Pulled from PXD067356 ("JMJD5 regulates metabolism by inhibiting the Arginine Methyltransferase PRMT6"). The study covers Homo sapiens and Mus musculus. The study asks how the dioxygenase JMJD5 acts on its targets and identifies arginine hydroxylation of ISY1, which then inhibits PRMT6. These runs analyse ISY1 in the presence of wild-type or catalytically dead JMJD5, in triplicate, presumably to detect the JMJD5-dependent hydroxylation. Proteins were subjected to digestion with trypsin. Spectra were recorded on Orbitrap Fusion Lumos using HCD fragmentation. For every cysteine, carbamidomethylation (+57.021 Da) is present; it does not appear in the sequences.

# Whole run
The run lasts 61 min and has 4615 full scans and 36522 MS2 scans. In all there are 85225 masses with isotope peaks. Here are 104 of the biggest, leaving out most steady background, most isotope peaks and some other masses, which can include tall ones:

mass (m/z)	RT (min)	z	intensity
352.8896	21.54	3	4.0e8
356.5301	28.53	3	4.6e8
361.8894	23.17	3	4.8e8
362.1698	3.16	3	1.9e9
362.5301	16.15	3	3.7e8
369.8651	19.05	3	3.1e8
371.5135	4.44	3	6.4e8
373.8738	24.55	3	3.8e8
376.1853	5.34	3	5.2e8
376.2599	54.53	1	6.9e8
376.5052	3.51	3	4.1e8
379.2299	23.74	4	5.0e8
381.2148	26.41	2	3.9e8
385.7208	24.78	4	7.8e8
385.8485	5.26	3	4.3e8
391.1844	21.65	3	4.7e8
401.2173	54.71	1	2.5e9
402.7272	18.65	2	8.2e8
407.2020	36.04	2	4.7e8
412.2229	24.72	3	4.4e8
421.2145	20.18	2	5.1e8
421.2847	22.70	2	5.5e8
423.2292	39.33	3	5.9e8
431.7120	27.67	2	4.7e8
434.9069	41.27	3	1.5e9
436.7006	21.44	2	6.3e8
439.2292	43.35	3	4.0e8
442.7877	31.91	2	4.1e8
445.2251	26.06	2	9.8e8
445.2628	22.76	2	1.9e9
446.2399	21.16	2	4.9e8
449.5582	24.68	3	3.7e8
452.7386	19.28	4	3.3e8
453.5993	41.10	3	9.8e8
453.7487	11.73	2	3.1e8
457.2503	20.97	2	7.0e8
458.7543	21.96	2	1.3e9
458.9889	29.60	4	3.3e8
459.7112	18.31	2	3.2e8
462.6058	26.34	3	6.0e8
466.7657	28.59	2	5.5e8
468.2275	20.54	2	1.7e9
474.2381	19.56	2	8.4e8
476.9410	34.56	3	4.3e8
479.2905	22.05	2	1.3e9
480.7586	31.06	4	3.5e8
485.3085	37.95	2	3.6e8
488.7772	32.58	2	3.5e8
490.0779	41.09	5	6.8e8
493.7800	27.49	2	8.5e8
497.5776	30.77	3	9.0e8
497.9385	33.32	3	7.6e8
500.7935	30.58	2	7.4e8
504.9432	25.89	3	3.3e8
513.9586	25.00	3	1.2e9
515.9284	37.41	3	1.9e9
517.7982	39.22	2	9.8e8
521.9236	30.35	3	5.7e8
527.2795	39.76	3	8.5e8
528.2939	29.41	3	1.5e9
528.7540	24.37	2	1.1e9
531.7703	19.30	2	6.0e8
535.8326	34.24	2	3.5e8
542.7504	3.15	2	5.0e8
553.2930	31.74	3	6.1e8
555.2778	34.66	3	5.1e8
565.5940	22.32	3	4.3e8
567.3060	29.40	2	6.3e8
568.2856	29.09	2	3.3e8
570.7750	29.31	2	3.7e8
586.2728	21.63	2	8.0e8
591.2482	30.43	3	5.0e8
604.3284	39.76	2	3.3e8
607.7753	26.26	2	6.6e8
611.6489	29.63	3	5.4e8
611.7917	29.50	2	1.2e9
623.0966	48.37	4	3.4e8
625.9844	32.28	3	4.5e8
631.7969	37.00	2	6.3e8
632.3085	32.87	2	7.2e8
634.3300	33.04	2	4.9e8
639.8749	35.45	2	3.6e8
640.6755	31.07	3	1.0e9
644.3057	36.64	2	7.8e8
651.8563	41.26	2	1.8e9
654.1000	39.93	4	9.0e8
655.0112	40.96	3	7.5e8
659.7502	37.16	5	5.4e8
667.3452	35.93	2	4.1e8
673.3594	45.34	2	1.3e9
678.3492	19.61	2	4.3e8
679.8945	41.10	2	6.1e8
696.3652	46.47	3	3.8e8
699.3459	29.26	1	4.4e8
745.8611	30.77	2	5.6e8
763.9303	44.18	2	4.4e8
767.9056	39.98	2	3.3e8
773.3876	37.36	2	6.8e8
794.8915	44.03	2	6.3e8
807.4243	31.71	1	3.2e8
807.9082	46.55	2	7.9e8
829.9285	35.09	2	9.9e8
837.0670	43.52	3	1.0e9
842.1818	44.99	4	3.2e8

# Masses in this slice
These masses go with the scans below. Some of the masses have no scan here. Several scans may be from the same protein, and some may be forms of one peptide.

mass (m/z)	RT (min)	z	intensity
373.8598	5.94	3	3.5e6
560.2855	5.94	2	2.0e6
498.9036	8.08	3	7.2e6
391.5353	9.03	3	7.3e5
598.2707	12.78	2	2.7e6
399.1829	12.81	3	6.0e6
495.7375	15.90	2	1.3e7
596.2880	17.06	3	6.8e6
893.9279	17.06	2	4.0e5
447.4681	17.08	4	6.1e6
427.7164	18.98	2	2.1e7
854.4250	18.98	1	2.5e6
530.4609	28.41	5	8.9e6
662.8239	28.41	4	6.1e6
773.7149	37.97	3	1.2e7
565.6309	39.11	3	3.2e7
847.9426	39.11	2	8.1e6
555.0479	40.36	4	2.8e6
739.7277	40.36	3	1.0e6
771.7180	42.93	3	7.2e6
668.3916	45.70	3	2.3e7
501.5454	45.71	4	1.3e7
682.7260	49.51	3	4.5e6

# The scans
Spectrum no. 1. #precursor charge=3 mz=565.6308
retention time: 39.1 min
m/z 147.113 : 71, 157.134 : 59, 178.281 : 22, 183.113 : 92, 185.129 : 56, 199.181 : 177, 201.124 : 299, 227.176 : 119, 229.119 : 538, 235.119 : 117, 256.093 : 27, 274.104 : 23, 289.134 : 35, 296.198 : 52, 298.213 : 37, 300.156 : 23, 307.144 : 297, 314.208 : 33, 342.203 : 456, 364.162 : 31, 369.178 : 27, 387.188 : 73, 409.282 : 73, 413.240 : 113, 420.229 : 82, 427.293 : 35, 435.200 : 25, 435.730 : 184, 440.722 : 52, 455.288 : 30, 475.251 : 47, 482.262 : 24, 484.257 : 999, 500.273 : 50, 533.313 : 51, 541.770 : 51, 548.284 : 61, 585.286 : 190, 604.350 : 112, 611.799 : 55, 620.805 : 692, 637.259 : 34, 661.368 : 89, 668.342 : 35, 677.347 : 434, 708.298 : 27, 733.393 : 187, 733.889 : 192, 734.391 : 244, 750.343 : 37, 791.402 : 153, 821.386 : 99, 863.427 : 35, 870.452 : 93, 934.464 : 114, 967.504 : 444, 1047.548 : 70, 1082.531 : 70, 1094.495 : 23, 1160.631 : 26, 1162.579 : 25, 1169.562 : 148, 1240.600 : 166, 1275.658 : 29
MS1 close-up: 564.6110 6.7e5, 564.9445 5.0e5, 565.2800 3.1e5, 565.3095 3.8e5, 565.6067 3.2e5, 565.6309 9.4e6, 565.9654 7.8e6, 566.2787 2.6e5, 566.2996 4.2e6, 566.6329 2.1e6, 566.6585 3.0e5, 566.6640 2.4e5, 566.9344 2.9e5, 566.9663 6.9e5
Matched peaks:
- 147.113: y(1)
- 157.134: internal-LA-CO
- 185.129: internal-LA
- 199.181: internal-LL-CO
- 201.124: a(2)
- 227.176: internal-LL
- 229.119: b(2)
- 235.119: internal-PH
- 256.093: internal-ASD-H2O
- 274.104: internal-ASD
- 289.134: y(2)-H2O
- 298.213: internal-LLA
- 307.144: y(2)
- 314.208: a(3)
- 342.203: b(3)
- 364.162: internal-PHE
- 387.188: internal-LASD
- 413.240: internal-DLLA
- 420.229: y(3)
- 427.293: a(4)
- 435.200: internal-PHEA
- 435.730: y(7)++
- 455.288: b(4)
- 475.251: y(8)-H2O++
- 484.257: y(8)++
- 533.313: y(4)
- 541.770: y(9)++
- 548.284: internal-PHEAL
- 585.286: y(10)++
- 604.350: y(5)
- 611.799: y(11)-H2O++
- 620.805: y(11)++
- 661.368: internal-PHEALI
- 668.342: y(12)-H2O++
- 677.347: y(12)++
- 733.393: y(6)
- 733.889: y(13)++
- 734.391: y(13)++ 13C
- 791.402: y(14)++
- 870.452: y(7)
- 967.504: y(8)
- 1082.531: y(9)
- 1162.579: b(11)
- 1169.562: y(10)
- 1240.600: y(11)
- 1275.658: b(12)
Sequence: IDLLASDPHEALICK - 99%

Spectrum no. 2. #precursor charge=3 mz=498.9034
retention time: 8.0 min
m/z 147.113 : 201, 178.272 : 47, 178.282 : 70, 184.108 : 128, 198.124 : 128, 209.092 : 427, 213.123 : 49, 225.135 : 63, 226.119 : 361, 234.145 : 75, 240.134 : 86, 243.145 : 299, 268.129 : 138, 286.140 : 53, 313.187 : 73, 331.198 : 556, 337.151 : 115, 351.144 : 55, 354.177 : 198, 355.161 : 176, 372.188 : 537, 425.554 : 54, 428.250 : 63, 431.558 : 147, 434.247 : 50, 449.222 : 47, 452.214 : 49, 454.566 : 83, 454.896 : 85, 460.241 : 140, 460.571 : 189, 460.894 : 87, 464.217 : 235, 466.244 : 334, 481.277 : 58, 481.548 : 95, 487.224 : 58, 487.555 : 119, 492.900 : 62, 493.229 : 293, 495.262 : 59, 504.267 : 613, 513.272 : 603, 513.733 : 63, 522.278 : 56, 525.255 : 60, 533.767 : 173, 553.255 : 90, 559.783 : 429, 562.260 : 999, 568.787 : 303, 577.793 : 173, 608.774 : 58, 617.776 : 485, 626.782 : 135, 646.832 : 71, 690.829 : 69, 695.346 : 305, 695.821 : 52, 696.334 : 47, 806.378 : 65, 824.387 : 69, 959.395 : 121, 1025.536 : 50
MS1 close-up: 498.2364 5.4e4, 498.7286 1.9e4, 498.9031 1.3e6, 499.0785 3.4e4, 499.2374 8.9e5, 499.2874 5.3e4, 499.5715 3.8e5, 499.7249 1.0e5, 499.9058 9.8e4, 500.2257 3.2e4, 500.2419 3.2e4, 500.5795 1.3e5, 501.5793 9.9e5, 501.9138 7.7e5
Matched peaks:
- 147.113: y(1)
- 225.135: b(2)-H2O
- 226.119: b(2)-NH3
- 234.145: y(2)
- 243.145: b(2)
- 268.129: internal-GVE-H2O
- 286.140: internal-GVE
- 313.187: y(3)-H2O
- 331.198: y(3)
- 354.177: b(3)-H2O
- 355.161: b(3)-NH3
- 372.188: b(3)
- 452.214: b(4)-NH3
- 466.244: precursor-H3PO4+++
- 492.900: precursor-H2O+++
- 493.229: precursor-NH3+++
- 513.272: y(10)-H3PO4++
- 513.733: y(9)++
- 533.767: b(10)-H3PO4++
- 553.255: y(10)-H2O++
- 562.260: y(10)++
- 577.793: y(11)-H3PO4++
- 617.776: y(11)-H2O++
- 626.782: y(11)++
- 690.829: y(12)++
- 1025.536: y(10)-H3PO4
Sequence: NKEPGVERSS(ph)PSK - 80%; else NKEPGVERS(ph)SPSK - 15%

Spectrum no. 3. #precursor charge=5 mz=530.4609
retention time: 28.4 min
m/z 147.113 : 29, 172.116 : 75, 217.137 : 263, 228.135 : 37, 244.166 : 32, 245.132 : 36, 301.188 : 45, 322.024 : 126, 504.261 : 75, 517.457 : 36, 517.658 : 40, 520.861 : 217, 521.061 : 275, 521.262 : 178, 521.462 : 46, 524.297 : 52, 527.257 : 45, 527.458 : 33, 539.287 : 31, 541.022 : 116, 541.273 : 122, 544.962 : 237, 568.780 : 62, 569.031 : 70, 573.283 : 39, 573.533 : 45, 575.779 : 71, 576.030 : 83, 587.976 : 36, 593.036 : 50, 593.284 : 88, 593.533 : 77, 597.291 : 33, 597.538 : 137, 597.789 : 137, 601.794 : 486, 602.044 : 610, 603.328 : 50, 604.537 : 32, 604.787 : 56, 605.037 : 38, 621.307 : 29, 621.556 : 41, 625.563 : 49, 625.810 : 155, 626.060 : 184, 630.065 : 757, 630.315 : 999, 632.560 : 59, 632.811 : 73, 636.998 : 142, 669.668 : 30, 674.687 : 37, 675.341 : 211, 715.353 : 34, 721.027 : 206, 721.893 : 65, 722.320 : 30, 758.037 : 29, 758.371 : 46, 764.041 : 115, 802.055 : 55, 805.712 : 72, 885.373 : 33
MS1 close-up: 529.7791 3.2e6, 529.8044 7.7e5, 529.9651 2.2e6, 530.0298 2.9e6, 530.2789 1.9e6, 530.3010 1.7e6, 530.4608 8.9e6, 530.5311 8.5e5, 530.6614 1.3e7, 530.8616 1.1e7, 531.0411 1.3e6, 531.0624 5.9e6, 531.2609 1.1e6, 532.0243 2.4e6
Matched peaks:
- 147.113: y(1)
- 217.137: a(2)
- 244.166: y(2)
- 245.132: b(2)
- 301.188: y(3)
- 504.261: y(9)++
- 544.962: y(15)+++
- 587.976: y(16)+++
- 603.328: y(11)++
- 636.998: y(17)+++
- 675.341: y(18)+++
- 721.027: y(19)+++
- 722.320: b(12)++
- 764.041: y(20)+++
- 802.055: y(21)+++
Sequence: MLNEHDFEVRGDVVNGRNHQGPK - 99%

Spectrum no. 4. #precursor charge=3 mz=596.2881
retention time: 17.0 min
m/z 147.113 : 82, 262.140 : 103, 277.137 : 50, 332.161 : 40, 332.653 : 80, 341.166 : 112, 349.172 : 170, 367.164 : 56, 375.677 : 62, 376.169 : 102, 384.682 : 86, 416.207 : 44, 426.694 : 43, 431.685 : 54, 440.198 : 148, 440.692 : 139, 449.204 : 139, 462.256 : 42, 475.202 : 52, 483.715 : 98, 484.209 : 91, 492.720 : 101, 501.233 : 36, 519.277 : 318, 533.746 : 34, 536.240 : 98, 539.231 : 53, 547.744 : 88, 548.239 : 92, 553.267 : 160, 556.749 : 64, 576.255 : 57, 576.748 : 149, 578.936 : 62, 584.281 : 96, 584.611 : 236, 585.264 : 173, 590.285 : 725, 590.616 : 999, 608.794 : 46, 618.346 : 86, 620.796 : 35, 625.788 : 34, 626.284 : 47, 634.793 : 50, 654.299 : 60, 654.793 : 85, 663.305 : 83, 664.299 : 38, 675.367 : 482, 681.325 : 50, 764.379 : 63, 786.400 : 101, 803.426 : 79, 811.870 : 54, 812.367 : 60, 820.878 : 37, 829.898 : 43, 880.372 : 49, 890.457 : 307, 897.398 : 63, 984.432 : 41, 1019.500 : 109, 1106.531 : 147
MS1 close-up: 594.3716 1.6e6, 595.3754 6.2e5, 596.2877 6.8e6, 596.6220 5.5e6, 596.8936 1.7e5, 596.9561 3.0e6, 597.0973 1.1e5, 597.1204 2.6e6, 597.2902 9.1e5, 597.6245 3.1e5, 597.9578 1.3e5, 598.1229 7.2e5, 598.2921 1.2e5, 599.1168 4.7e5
Matched peaks:
- 147.113: y(1)
- 262.140: y(2)
- 277.137: b(4)++
- 332.161: b(5)-H2O++
- 332.653: b(5)-NH3++
- 341.166: b(5)++
- 349.172: y(3)
- 375.677: b(6)-H2O++
- 376.169: b(6)-NH3++
- 384.682: b(6)++
- 416.207: b(3)
- 440.198: b(7)-H2O++
- 440.692: b(7)-NH3++
- 449.204: b(7)++
- 462.256: y(4)
- 483.715: b(8)-H2O++
- 484.209: b(8)-NH3++
- 492.720: b(8)++
- 519.277: y(5)
- 536.240: b(4)-NH3
- 547.744: b(9)-H2O++
- 548.239: b(9)-NH3++
- 553.267: b(4)
- 556.749: b(9)++
- 576.255: b(10)-H2O++
- 576.748: b(10)-NH3++
- 585.264: b(10)++
- 590.285: precursor-H2O+++
- 590.616: precursor-NH3+++
- 608.794: y(12)-H2O++
- 618.346: y(6)
- 625.788: b(11)-H2O++
- 626.284: b(11)-NH3++
- 634.793: b(11)++
- 654.299: b(12)-H2O++
- 654.793: b(12)-NH3++
- 663.305: b(12)++
- 664.299: b(5)-NH3
- 675.367: y(7)
- 681.325: b(5)
- 764.379: y(14)++
- 786.400: y(8)-NH3
- 803.426: y(8)
- 811.870: b(15)-H2O++
- 812.367: b(15)-NH3++
- 820.878: b(15)++
- 829.898: y(15)++
- 880.372: b(7)-NH3
- 890.457: y(9)
- 897.398: b(7)
- 984.432: b(8)
- 1019.500: y(10)
- 1106.531: y(11)
Sequence: QMRHQSESQGVGLSDK - 99%

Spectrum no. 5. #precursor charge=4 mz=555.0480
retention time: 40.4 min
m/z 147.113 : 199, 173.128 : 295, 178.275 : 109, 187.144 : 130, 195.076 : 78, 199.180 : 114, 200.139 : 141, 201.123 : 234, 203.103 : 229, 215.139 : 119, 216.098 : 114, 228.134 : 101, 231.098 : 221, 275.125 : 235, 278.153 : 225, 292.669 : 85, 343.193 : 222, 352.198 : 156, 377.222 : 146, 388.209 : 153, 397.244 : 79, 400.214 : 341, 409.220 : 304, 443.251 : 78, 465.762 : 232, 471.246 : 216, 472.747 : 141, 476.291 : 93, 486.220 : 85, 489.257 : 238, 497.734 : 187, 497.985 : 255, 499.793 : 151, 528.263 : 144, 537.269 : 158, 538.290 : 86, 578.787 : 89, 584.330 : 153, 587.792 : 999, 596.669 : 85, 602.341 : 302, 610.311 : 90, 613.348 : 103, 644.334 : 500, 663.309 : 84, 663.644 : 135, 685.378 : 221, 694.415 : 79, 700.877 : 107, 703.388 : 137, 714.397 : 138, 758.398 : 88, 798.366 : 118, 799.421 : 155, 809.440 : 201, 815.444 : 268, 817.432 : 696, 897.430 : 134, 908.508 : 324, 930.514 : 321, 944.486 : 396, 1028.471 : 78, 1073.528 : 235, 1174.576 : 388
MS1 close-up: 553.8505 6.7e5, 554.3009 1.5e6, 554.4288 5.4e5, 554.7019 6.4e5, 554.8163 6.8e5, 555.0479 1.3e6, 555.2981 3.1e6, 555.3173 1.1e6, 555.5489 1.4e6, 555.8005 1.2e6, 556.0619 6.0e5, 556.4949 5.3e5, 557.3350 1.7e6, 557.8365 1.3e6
Matched peaks:
- 147.113: y(1)
- 187.144: internal-IT-CO
- 200.139: internal-NL-CO
- 203.103: internal-TT
- 215.139: internal-IT
- 216.098: internal-TN
- 228.134: internal-NL
- 231.098: internal-TE
- 275.125: b(2)
- 278.153: y(2)
- 292.669: b(5)-H2O++
- 343.193: b(6)-H2O++
- 352.198: b(6)++
- 377.222: y(3)
- 388.209: b(3)
- 400.214: b(7)-H2O++
- 409.220: b(7)++
- 465.762: b(8)++
- 471.246: b(4)-H2O
- 472.747: y(8)++
- 476.291: y(4)
- 489.257: b(4)
- 528.263: y(9)-H2O++
- 537.269: y(9)++
- 578.787: y(10)-H2O++
- 584.330: b(5)-H2O
- 587.792: y(10)++
- 602.341: b(5)
- 613.348: y(5)
- 644.334: y(11)++
- 685.378: b(6)-H2O
- 700.877: y(12)++
- 703.388: b(6)
- 714.397: y(6)
- 799.421: b(7)-H2O
- 815.444: y(7)
- 817.432: b(7)
- 930.514: b(8)
- 944.486: y(8)
- 1073.528: y(9)
- 1174.576: y(10)
Sequence: HHITLTNLITEETTHVVMK - 99%

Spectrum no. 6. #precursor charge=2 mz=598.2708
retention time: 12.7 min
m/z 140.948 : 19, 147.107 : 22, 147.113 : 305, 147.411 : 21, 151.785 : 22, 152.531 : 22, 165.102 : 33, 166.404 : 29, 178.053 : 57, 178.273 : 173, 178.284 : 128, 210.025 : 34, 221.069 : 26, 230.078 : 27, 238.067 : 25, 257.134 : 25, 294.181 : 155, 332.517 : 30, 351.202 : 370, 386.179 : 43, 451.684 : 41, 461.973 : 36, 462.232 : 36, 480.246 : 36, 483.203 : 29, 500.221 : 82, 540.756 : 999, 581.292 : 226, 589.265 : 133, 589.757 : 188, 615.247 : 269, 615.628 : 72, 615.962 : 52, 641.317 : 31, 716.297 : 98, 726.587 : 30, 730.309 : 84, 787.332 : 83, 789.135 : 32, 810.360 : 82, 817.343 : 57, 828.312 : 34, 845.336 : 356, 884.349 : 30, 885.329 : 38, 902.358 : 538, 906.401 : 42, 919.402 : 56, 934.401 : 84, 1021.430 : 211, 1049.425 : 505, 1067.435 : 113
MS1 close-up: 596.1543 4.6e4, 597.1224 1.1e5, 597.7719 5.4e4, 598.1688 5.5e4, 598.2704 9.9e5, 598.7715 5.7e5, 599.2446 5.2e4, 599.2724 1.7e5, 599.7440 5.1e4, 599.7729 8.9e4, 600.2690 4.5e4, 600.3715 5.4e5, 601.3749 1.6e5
Matched peaks:
- 147.113: y(1)
- 230.078: b(2)
- 294.181: y(2)
- 351.202: y(3)
- 386.179: b(3)
- 451.684: b(8)++
- 462.232: y(4)-H2O
- 480.246: y(4)
- 500.221: b(4)
- 540.756: y(9)++
- 581.292: y(5)
- 589.265: precursor-H2O++
- 589.757: precursor-NH3++
- 615.247: b(5)
- 716.297: b(6)
- 810.360: y(7)
- 817.343: a(7)
- 828.312: b(7)-NH3
- 845.336: b(7)
- 884.349: b(8)-H2O
- 885.329: b(8)-NH3
- 902.358: b(8)
- 1021.430: a(9)
- 1049.425: b(9)
Sequence: DNRNDTEGFK - 99%

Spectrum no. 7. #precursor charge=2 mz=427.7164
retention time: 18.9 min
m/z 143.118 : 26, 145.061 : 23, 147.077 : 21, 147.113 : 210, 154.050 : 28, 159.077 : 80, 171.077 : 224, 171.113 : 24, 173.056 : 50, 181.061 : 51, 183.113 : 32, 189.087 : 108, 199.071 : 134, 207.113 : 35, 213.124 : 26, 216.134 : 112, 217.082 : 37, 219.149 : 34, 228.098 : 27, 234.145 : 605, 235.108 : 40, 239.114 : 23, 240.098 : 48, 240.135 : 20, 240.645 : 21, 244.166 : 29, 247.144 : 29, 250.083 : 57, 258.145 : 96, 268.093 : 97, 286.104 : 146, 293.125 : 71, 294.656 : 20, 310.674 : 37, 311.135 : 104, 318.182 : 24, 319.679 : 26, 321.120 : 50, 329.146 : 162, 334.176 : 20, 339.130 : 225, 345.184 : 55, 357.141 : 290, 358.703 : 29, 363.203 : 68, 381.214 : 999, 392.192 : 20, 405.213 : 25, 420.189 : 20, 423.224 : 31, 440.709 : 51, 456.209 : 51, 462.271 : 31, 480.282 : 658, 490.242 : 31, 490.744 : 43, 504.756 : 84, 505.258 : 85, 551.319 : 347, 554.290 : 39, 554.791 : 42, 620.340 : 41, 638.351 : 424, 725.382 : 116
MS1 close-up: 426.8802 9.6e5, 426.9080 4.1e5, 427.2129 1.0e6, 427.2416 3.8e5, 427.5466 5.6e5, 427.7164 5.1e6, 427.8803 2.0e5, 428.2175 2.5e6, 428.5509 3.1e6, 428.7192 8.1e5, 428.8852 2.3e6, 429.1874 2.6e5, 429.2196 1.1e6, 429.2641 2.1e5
Matched peaks:
- 143.118: internal-AV-CO
- 147.113: y(1)
- 159.077: internal-SA
- 171.113: internal-AV
- 189.087: a(2)
- 199.071: b(2)-H2O
- 207.113: internal-FS-CO
- 216.134: y(2)-H2O
- 217.082: b(2)
- 219.149: internal-VF-CO
- 234.145: y(2)
- 235.108: internal-FS
- 240.135: internal-SAV-H2O
- 240.645: y(4)++
- 247.144: internal-VF
- 258.145: internal-SAV
- 286.104: b(3)-H2O
- 310.674: y(6)-H2O++
- 318.182: internal-AVF
- 319.679: y(6)++
- 334.176: internal-VFS
- 357.141: b(4)-H2O
- 363.203: y(3)-H2O
- 381.214: y(3)
- 405.213: internal-SAVF
- 456.209: b(5)-H2O
- 462.271: y(4)-H2O
- 480.282: y(4)
- 551.319: y(5)
- 620.340: y(6)-H2O
- 638.351: y(6)
- 725.382: y(7)
Sequence: ESSAVFSK - 99%

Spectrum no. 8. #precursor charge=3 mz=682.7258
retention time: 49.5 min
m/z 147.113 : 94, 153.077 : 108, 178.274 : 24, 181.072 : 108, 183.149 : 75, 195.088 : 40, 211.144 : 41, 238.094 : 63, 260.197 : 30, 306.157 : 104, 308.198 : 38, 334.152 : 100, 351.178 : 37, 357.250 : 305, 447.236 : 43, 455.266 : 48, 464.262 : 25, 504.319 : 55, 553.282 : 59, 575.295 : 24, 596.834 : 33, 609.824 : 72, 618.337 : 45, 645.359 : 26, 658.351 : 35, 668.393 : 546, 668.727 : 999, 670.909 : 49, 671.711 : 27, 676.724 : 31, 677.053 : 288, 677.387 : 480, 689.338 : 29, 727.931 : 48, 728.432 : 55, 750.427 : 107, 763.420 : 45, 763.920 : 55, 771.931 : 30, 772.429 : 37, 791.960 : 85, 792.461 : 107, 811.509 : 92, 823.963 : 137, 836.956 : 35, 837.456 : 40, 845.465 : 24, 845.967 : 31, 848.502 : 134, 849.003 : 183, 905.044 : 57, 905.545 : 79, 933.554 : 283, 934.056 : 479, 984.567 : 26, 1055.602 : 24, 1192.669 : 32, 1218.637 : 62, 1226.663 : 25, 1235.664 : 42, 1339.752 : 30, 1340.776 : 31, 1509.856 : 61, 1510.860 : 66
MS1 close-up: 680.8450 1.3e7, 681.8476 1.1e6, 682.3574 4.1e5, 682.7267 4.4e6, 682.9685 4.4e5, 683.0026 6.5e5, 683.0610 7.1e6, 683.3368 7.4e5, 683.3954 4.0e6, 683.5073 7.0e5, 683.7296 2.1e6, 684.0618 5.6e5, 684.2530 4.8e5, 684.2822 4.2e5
Matched peaks:
- 147.113: y(1)
- 153.077: a(1)
- 181.072: b(1)
- 238.094: b(2)
- 260.197: y(2)
- 308.198: internal-IPP
- 351.178: b(3)
- 357.250: y(3)
- 455.266: internal-PPLF
- 464.262: b(4)
- 504.319: y(4)
- 553.282: b(9)-NH3++
- 575.295: b(5)-NH3
- 609.824: b(10)-NH3++
- 618.337: b(10)++
- 658.351: b(11)-NH3++
- 670.909: y(11)++
- 676.724: precursor-H2O+++
- 677.053: precursor-NH3+++
- 677.387: precursor-NH3+++ 13C
- 689.338: b(6)-NH3
- 727.931: y(12)++
- 728.432: y(12)++ 13C
- 763.420: b(13)-NH3++
- 763.920: b(13)-NH3++ 13C
- 771.931: b(13)++
- 772.429: b(13)++ 13C
- 791.960: y(13)++
- 792.461: y(13)++ 13C
- 811.509: y(7)
- 836.956: b(14)-NH3++
- 837.456: b(14)-NH3++ 13C
- 845.465: b(14)++
- 845.967: b(14)++ 13C
- 848.502: y(14)++
- 849.003: y(14)++ 13C
- 905.044: y(15)++
- 905.545: y(15)++ 13C
- 933.554: y(16)++
- 934.056: y(16)++ 13C
- 1218.637: b(10)-NH3
- 1235.664: b(10)
Sequence: (carb)-HGLLQNPYRIPPLFPIK - 75%

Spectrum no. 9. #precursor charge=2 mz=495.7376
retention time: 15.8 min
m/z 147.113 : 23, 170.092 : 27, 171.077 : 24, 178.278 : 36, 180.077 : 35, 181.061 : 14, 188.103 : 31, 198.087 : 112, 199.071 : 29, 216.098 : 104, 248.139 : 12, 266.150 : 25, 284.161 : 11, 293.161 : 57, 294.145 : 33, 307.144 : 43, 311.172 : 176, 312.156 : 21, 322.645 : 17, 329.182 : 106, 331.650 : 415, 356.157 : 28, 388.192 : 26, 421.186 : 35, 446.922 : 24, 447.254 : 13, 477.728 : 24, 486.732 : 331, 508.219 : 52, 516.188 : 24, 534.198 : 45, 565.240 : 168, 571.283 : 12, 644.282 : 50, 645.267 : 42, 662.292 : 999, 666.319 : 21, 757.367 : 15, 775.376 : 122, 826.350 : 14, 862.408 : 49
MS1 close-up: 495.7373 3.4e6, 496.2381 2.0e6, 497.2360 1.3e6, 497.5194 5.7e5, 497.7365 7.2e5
Matched peaks:
- 147.113: y(1)
- 188.103: a(2)
- 198.087: b(2)-H2O
- 199.071: b(2)-NH3
- 216.098: b(2)
- 307.144: y(2)
- 311.172: b(3)-H2O
- 312.156: b(3)-NH3
- 322.645: y(6)-H2O++
- 329.182: b(3)
- 331.650: y(6)++
- 356.157: internal-PGSN
- 388.192: y(7)++
- 421.186: y(3)
- 486.732: precursor-H2O++
- 508.219: y(4)
- 516.188: internal-PGSNC
- 565.240: y(5)
- 644.282: y(6)-H2O
- 645.267: y(6)-NH3
- 662.292: y(6)
- 666.319: b(7)-H2O
- 757.367: y(7)-H2O
- 775.376: y(7)
- 826.350: b(8)-H2O
- 862.408: y(8)
Sequence: QSLPGSNCK - 99%

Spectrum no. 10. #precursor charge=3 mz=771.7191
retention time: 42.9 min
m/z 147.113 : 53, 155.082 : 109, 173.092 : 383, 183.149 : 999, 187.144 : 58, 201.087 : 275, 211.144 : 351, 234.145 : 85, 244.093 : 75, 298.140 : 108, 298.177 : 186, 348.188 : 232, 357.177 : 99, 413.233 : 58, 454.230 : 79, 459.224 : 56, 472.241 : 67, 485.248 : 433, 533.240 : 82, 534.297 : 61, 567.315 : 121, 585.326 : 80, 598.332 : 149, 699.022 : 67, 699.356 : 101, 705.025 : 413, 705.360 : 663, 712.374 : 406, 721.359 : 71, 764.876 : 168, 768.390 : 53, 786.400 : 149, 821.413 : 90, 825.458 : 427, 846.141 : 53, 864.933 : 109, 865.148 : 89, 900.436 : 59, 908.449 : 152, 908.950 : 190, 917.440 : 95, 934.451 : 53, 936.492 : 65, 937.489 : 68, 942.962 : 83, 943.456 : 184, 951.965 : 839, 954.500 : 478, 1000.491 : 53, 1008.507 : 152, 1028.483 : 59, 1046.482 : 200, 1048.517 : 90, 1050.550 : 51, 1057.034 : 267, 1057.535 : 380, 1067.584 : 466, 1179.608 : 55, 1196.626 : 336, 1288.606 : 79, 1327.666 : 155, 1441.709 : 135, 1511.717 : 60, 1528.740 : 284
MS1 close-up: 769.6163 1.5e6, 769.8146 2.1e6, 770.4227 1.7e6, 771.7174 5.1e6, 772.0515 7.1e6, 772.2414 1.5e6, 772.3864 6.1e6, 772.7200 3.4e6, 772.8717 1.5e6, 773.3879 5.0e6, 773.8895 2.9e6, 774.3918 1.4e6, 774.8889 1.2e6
Matched peaks:
- 147.113: y(1)
- 173.092: a(2)
- 183.149: internal-PI-CO
- 201.087: b(2)
- 211.144: internal-PI
- 234.145: y(2)
- 298.140: b(3)
- 298.177: internal-PIS
- 348.188: y(3)
- 357.177: internal-ELN
- 413.233: y(7)++
- 472.241: internal-PISSS
- 485.248: y(4)
- 534.297: y(9)++
- 585.326: internal-PISSSI
- 598.332: y(5)
- 705.025: y(19)+++
- 705.360: y(19)+++ 13C
- 712.374: y(6)
- 721.359: y(12)++
- 764.876: y(13)++
- 821.413: y(14)++
- 825.458: y(7)
- 864.933: y(15)++
- 908.449: y(16)++
- 908.950: y(16)++ 13C
- 936.492: y(8)-H2O
- 937.489: y(8)-H2O 13C
- 942.962: y(17)-H2O++
- 943.456: y(17)-NH3++
- 951.965: y(17)++
- 954.500: y(8)
- 1008.507: y(18)++
- 1048.517: y(19)-NH3++
- 1050.550: y(9)-NH3
- 1057.034: y(19)++
- 1057.535: y(19)++ 13C
- 1067.584: y(9)
- 1179.608: y(10)-NH3
- 1196.626: y(10)
- 1327.666: y(11)
- 1441.709: y(12)
- 1511.717: y(13)-NH3
- 1528.740: y(13)
Sequence: AEPISSSISNMELELNIHNSK - 99%

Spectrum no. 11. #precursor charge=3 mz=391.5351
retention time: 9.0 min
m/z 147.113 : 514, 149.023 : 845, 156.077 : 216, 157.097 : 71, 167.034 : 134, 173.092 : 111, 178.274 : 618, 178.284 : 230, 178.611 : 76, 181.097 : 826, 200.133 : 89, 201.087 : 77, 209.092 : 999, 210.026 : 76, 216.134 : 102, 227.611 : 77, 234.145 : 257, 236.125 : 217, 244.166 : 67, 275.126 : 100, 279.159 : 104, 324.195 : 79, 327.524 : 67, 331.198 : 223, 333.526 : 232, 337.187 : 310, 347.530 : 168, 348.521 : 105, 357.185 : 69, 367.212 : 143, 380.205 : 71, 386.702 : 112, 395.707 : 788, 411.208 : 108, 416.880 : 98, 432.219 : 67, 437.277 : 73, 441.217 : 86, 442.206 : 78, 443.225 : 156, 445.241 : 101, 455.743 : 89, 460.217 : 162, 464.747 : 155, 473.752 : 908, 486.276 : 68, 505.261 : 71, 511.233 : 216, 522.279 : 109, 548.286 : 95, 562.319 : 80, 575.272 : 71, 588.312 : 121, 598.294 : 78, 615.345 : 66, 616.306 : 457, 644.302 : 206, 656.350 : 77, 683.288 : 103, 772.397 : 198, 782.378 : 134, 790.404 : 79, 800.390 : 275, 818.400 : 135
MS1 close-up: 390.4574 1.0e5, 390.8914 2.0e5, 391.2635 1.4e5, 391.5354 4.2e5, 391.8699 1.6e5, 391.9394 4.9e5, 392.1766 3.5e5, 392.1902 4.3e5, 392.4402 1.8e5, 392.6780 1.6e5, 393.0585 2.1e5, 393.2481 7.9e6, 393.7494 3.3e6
Matched peaks:
- 147.113: y(1)
- 157.097: y(3)-H2O++
- 209.092: b(2)-H2O
- 216.134: y(2)-H2O
- 234.145: y(2)
- 331.198: y(3)
- 348.521: y(10)+++
- 386.702: y(7)-H2O++
- 395.707: y(7)++
- 445.241: y(8)++
- 460.217: internal-ERSS
- 464.747: y(9)-H2O++
- 473.752: y(9)++
- 505.261: y(5)
- 522.279: y(10)++
- 772.397: y(7)-H2O
- 790.404: y(7)
Sequence: EPGVERSSPSK - 99%

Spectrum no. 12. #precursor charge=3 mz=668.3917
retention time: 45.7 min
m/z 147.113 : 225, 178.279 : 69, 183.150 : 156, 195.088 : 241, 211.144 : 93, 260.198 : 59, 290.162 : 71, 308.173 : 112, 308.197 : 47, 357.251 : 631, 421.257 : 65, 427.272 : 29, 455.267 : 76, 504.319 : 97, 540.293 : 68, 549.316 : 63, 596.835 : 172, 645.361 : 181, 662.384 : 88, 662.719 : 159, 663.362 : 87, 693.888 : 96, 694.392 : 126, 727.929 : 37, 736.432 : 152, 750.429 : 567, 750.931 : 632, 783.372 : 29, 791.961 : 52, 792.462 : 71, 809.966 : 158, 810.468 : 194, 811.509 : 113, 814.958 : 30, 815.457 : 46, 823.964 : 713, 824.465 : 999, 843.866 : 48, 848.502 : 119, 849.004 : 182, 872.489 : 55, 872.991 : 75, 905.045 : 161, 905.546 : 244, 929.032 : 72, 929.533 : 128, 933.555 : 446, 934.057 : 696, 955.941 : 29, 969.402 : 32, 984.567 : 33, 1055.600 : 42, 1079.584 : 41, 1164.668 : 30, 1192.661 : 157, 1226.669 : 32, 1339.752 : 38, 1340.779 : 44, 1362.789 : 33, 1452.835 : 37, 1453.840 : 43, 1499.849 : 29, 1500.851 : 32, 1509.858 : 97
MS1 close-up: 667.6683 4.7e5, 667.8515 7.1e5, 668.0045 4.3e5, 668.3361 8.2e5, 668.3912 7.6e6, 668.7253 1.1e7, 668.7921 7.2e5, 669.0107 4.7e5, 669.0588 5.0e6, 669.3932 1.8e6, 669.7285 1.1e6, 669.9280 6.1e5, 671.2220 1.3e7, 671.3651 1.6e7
Matched peaks:
- 147.113: y(1)
- 183.150: internal-IP-CO
- 195.088: b(2)
- 211.144: internal-IP
- 260.198: y(2)
- 290.162: b(3)-H2O
- 308.173: b(3)
- 308.197: internal-IPP
- 357.251: y(3)
- 421.257: b(4)
- 455.267: internal-PPLF
- 504.319: y(4)
- 540.293: b(9)++
- 549.316: b(5)
- 596.835: b(10)++
- 645.361: b(11)++
- 662.384: precursor-H2O+++
- 662.719: precursor-NH3+++
- 663.362: b(6)
- 693.888: b(12)++
- 694.392: b(12)++ 13C
- 727.929: y(12)++
- 750.429: b(13)++
- 750.931: b(13)++ 13C
- 791.961: y(13)++
- 792.462: y(13)++ 13C
- 811.509: y(7)
- 814.958: b(14)-H2O++
- 815.457: b(14)-NH3++
- 823.964: b(14)++
- 824.465: b(14)++ 13C
- 848.502: y(14)++
- 849.004: y(14)++ 13C
- 872.489: b(15)++
- 872.991: b(15)++ 13C
- 905.045: y(15)++
- 905.546: y(15)++ 13C
- 929.032: b(16)++
- 929.533: b(16)++ 13C
- 933.555: y(16)++
- 934.057: y(16)++ 13C
- 1079.584: b(9)
- 1164.668: a(10)
- 1192.661: b(10)
- 1499.849: b(13)
- 1500.851: b(13) 13C
Sequence: HGLLQNPYRIPPLFPIK - 99%

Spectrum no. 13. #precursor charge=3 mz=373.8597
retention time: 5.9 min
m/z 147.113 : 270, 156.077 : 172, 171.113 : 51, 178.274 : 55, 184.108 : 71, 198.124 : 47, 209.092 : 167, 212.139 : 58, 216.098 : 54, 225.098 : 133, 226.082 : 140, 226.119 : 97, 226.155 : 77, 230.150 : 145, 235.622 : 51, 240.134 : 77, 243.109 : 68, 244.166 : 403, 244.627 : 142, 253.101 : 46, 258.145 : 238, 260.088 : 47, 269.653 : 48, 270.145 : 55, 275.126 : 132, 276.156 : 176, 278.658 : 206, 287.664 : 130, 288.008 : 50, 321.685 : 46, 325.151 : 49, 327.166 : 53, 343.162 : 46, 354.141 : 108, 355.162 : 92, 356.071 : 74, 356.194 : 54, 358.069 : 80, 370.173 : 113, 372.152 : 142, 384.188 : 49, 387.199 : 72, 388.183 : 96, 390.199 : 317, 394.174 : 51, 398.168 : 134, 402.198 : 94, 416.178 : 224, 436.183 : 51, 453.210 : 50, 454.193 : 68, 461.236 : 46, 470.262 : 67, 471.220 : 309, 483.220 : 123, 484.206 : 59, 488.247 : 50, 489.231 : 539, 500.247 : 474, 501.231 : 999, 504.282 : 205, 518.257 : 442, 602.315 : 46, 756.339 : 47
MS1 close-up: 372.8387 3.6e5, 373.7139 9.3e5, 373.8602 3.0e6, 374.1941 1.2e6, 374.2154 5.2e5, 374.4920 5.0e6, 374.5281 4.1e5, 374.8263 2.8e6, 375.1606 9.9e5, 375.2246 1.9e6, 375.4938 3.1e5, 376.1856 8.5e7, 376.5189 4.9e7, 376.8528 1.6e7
Matched peaks:
- 147.113: y(1)
- 212.139: b(2)-H2O
- 230.150: b(2)
- 243.109: internal-QN
- 258.145: y(2)-H2O
- 260.088: internal-GDS
- 270.145: b(3)-NH3
- 276.156: y(2)
- 354.141: internal-QNE-H2O
- 356.194: internal-IQN
- 372.152: internal-QNE
- 384.188: b(4)-H2O
- 388.183: internal-KGDS
- 390.199: y(3)
- 402.198: b(4)
- 461.236: a(5)
- 471.220: b(5)-H2O
- 489.231: b(5)
- 500.247: y(4)-H2O
- 501.231: y(4)-NH3
- 518.257: y(4)
- 602.315: b(6)
Sequence: TKGDSIQNEK - 99%

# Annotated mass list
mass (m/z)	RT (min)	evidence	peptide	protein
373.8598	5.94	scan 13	TKGDSIQNEK	BRCA1
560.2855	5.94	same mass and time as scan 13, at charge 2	TKGDSIQNEK	BRCA1
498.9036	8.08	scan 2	NKEPGVERSS(ph)PSK (site uncertain)	BRCA1
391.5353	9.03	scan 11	EPGVERSSPSK	BRCA1
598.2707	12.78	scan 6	DNRNDTEGFK	BRCA1
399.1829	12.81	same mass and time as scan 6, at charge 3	DNRNDTEGFK	BRCA1
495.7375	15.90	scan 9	QSLPGSNCK	BRCA1
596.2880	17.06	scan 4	QMRHQSESQGVGLSDK	BRCA1
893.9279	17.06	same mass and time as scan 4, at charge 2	QMRHQSESQGVGLSDK	BRCA1
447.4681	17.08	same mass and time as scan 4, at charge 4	QMRHQSESQGVGLSDK	BRCA1
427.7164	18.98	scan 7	ESSAVFSK	BRCA1
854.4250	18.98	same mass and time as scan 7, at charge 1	ESSAVFSK	BRCA1
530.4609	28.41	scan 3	MLNEHDFEVRGDVVNGRNHQGPK	BRCA1
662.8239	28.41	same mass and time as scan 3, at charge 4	MLNEHDFEVRGDVVNGRNHQGPK	BRCA1
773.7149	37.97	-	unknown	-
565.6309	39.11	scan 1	IDLLASDPHEALICK	BRCA1
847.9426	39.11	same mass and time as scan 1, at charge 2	IDLLASDPHEALICK	BRCA1
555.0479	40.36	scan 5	HHITLTNLITEETTHVVMK	BRCA1
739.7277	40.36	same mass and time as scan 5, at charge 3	HHITLTNLITEETTHVVMK	BRCA1
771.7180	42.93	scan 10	AEPISSSISNMELELNIHNSK	BRCA1
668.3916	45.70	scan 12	HGLLQNPYRIPPLFPIK	BRCA1
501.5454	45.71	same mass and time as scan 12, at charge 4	HGLLQNPYRIPPLFPIK	BRCA1
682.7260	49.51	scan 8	(carb)-HGLLQNPYRIPPLFPIK (uncertain)	BRCA1, if the peptide is right

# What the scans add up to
- Scans 1, 2, 3, 4, 5, 6, 7, 9, 10, 11, 12 and 13: 12 peptides of Breast cancer type 1 susceptibility protein (BRCA1, P38398). These scans cover residues 429-443, 557-566, 584-604, 821-830, 971-987, 1096-1104, 1172-1179, 1323-1338, 1488-1500, 1672-1690 and 1728-1750 of its 1863 residues. Scan 8 may belong here too.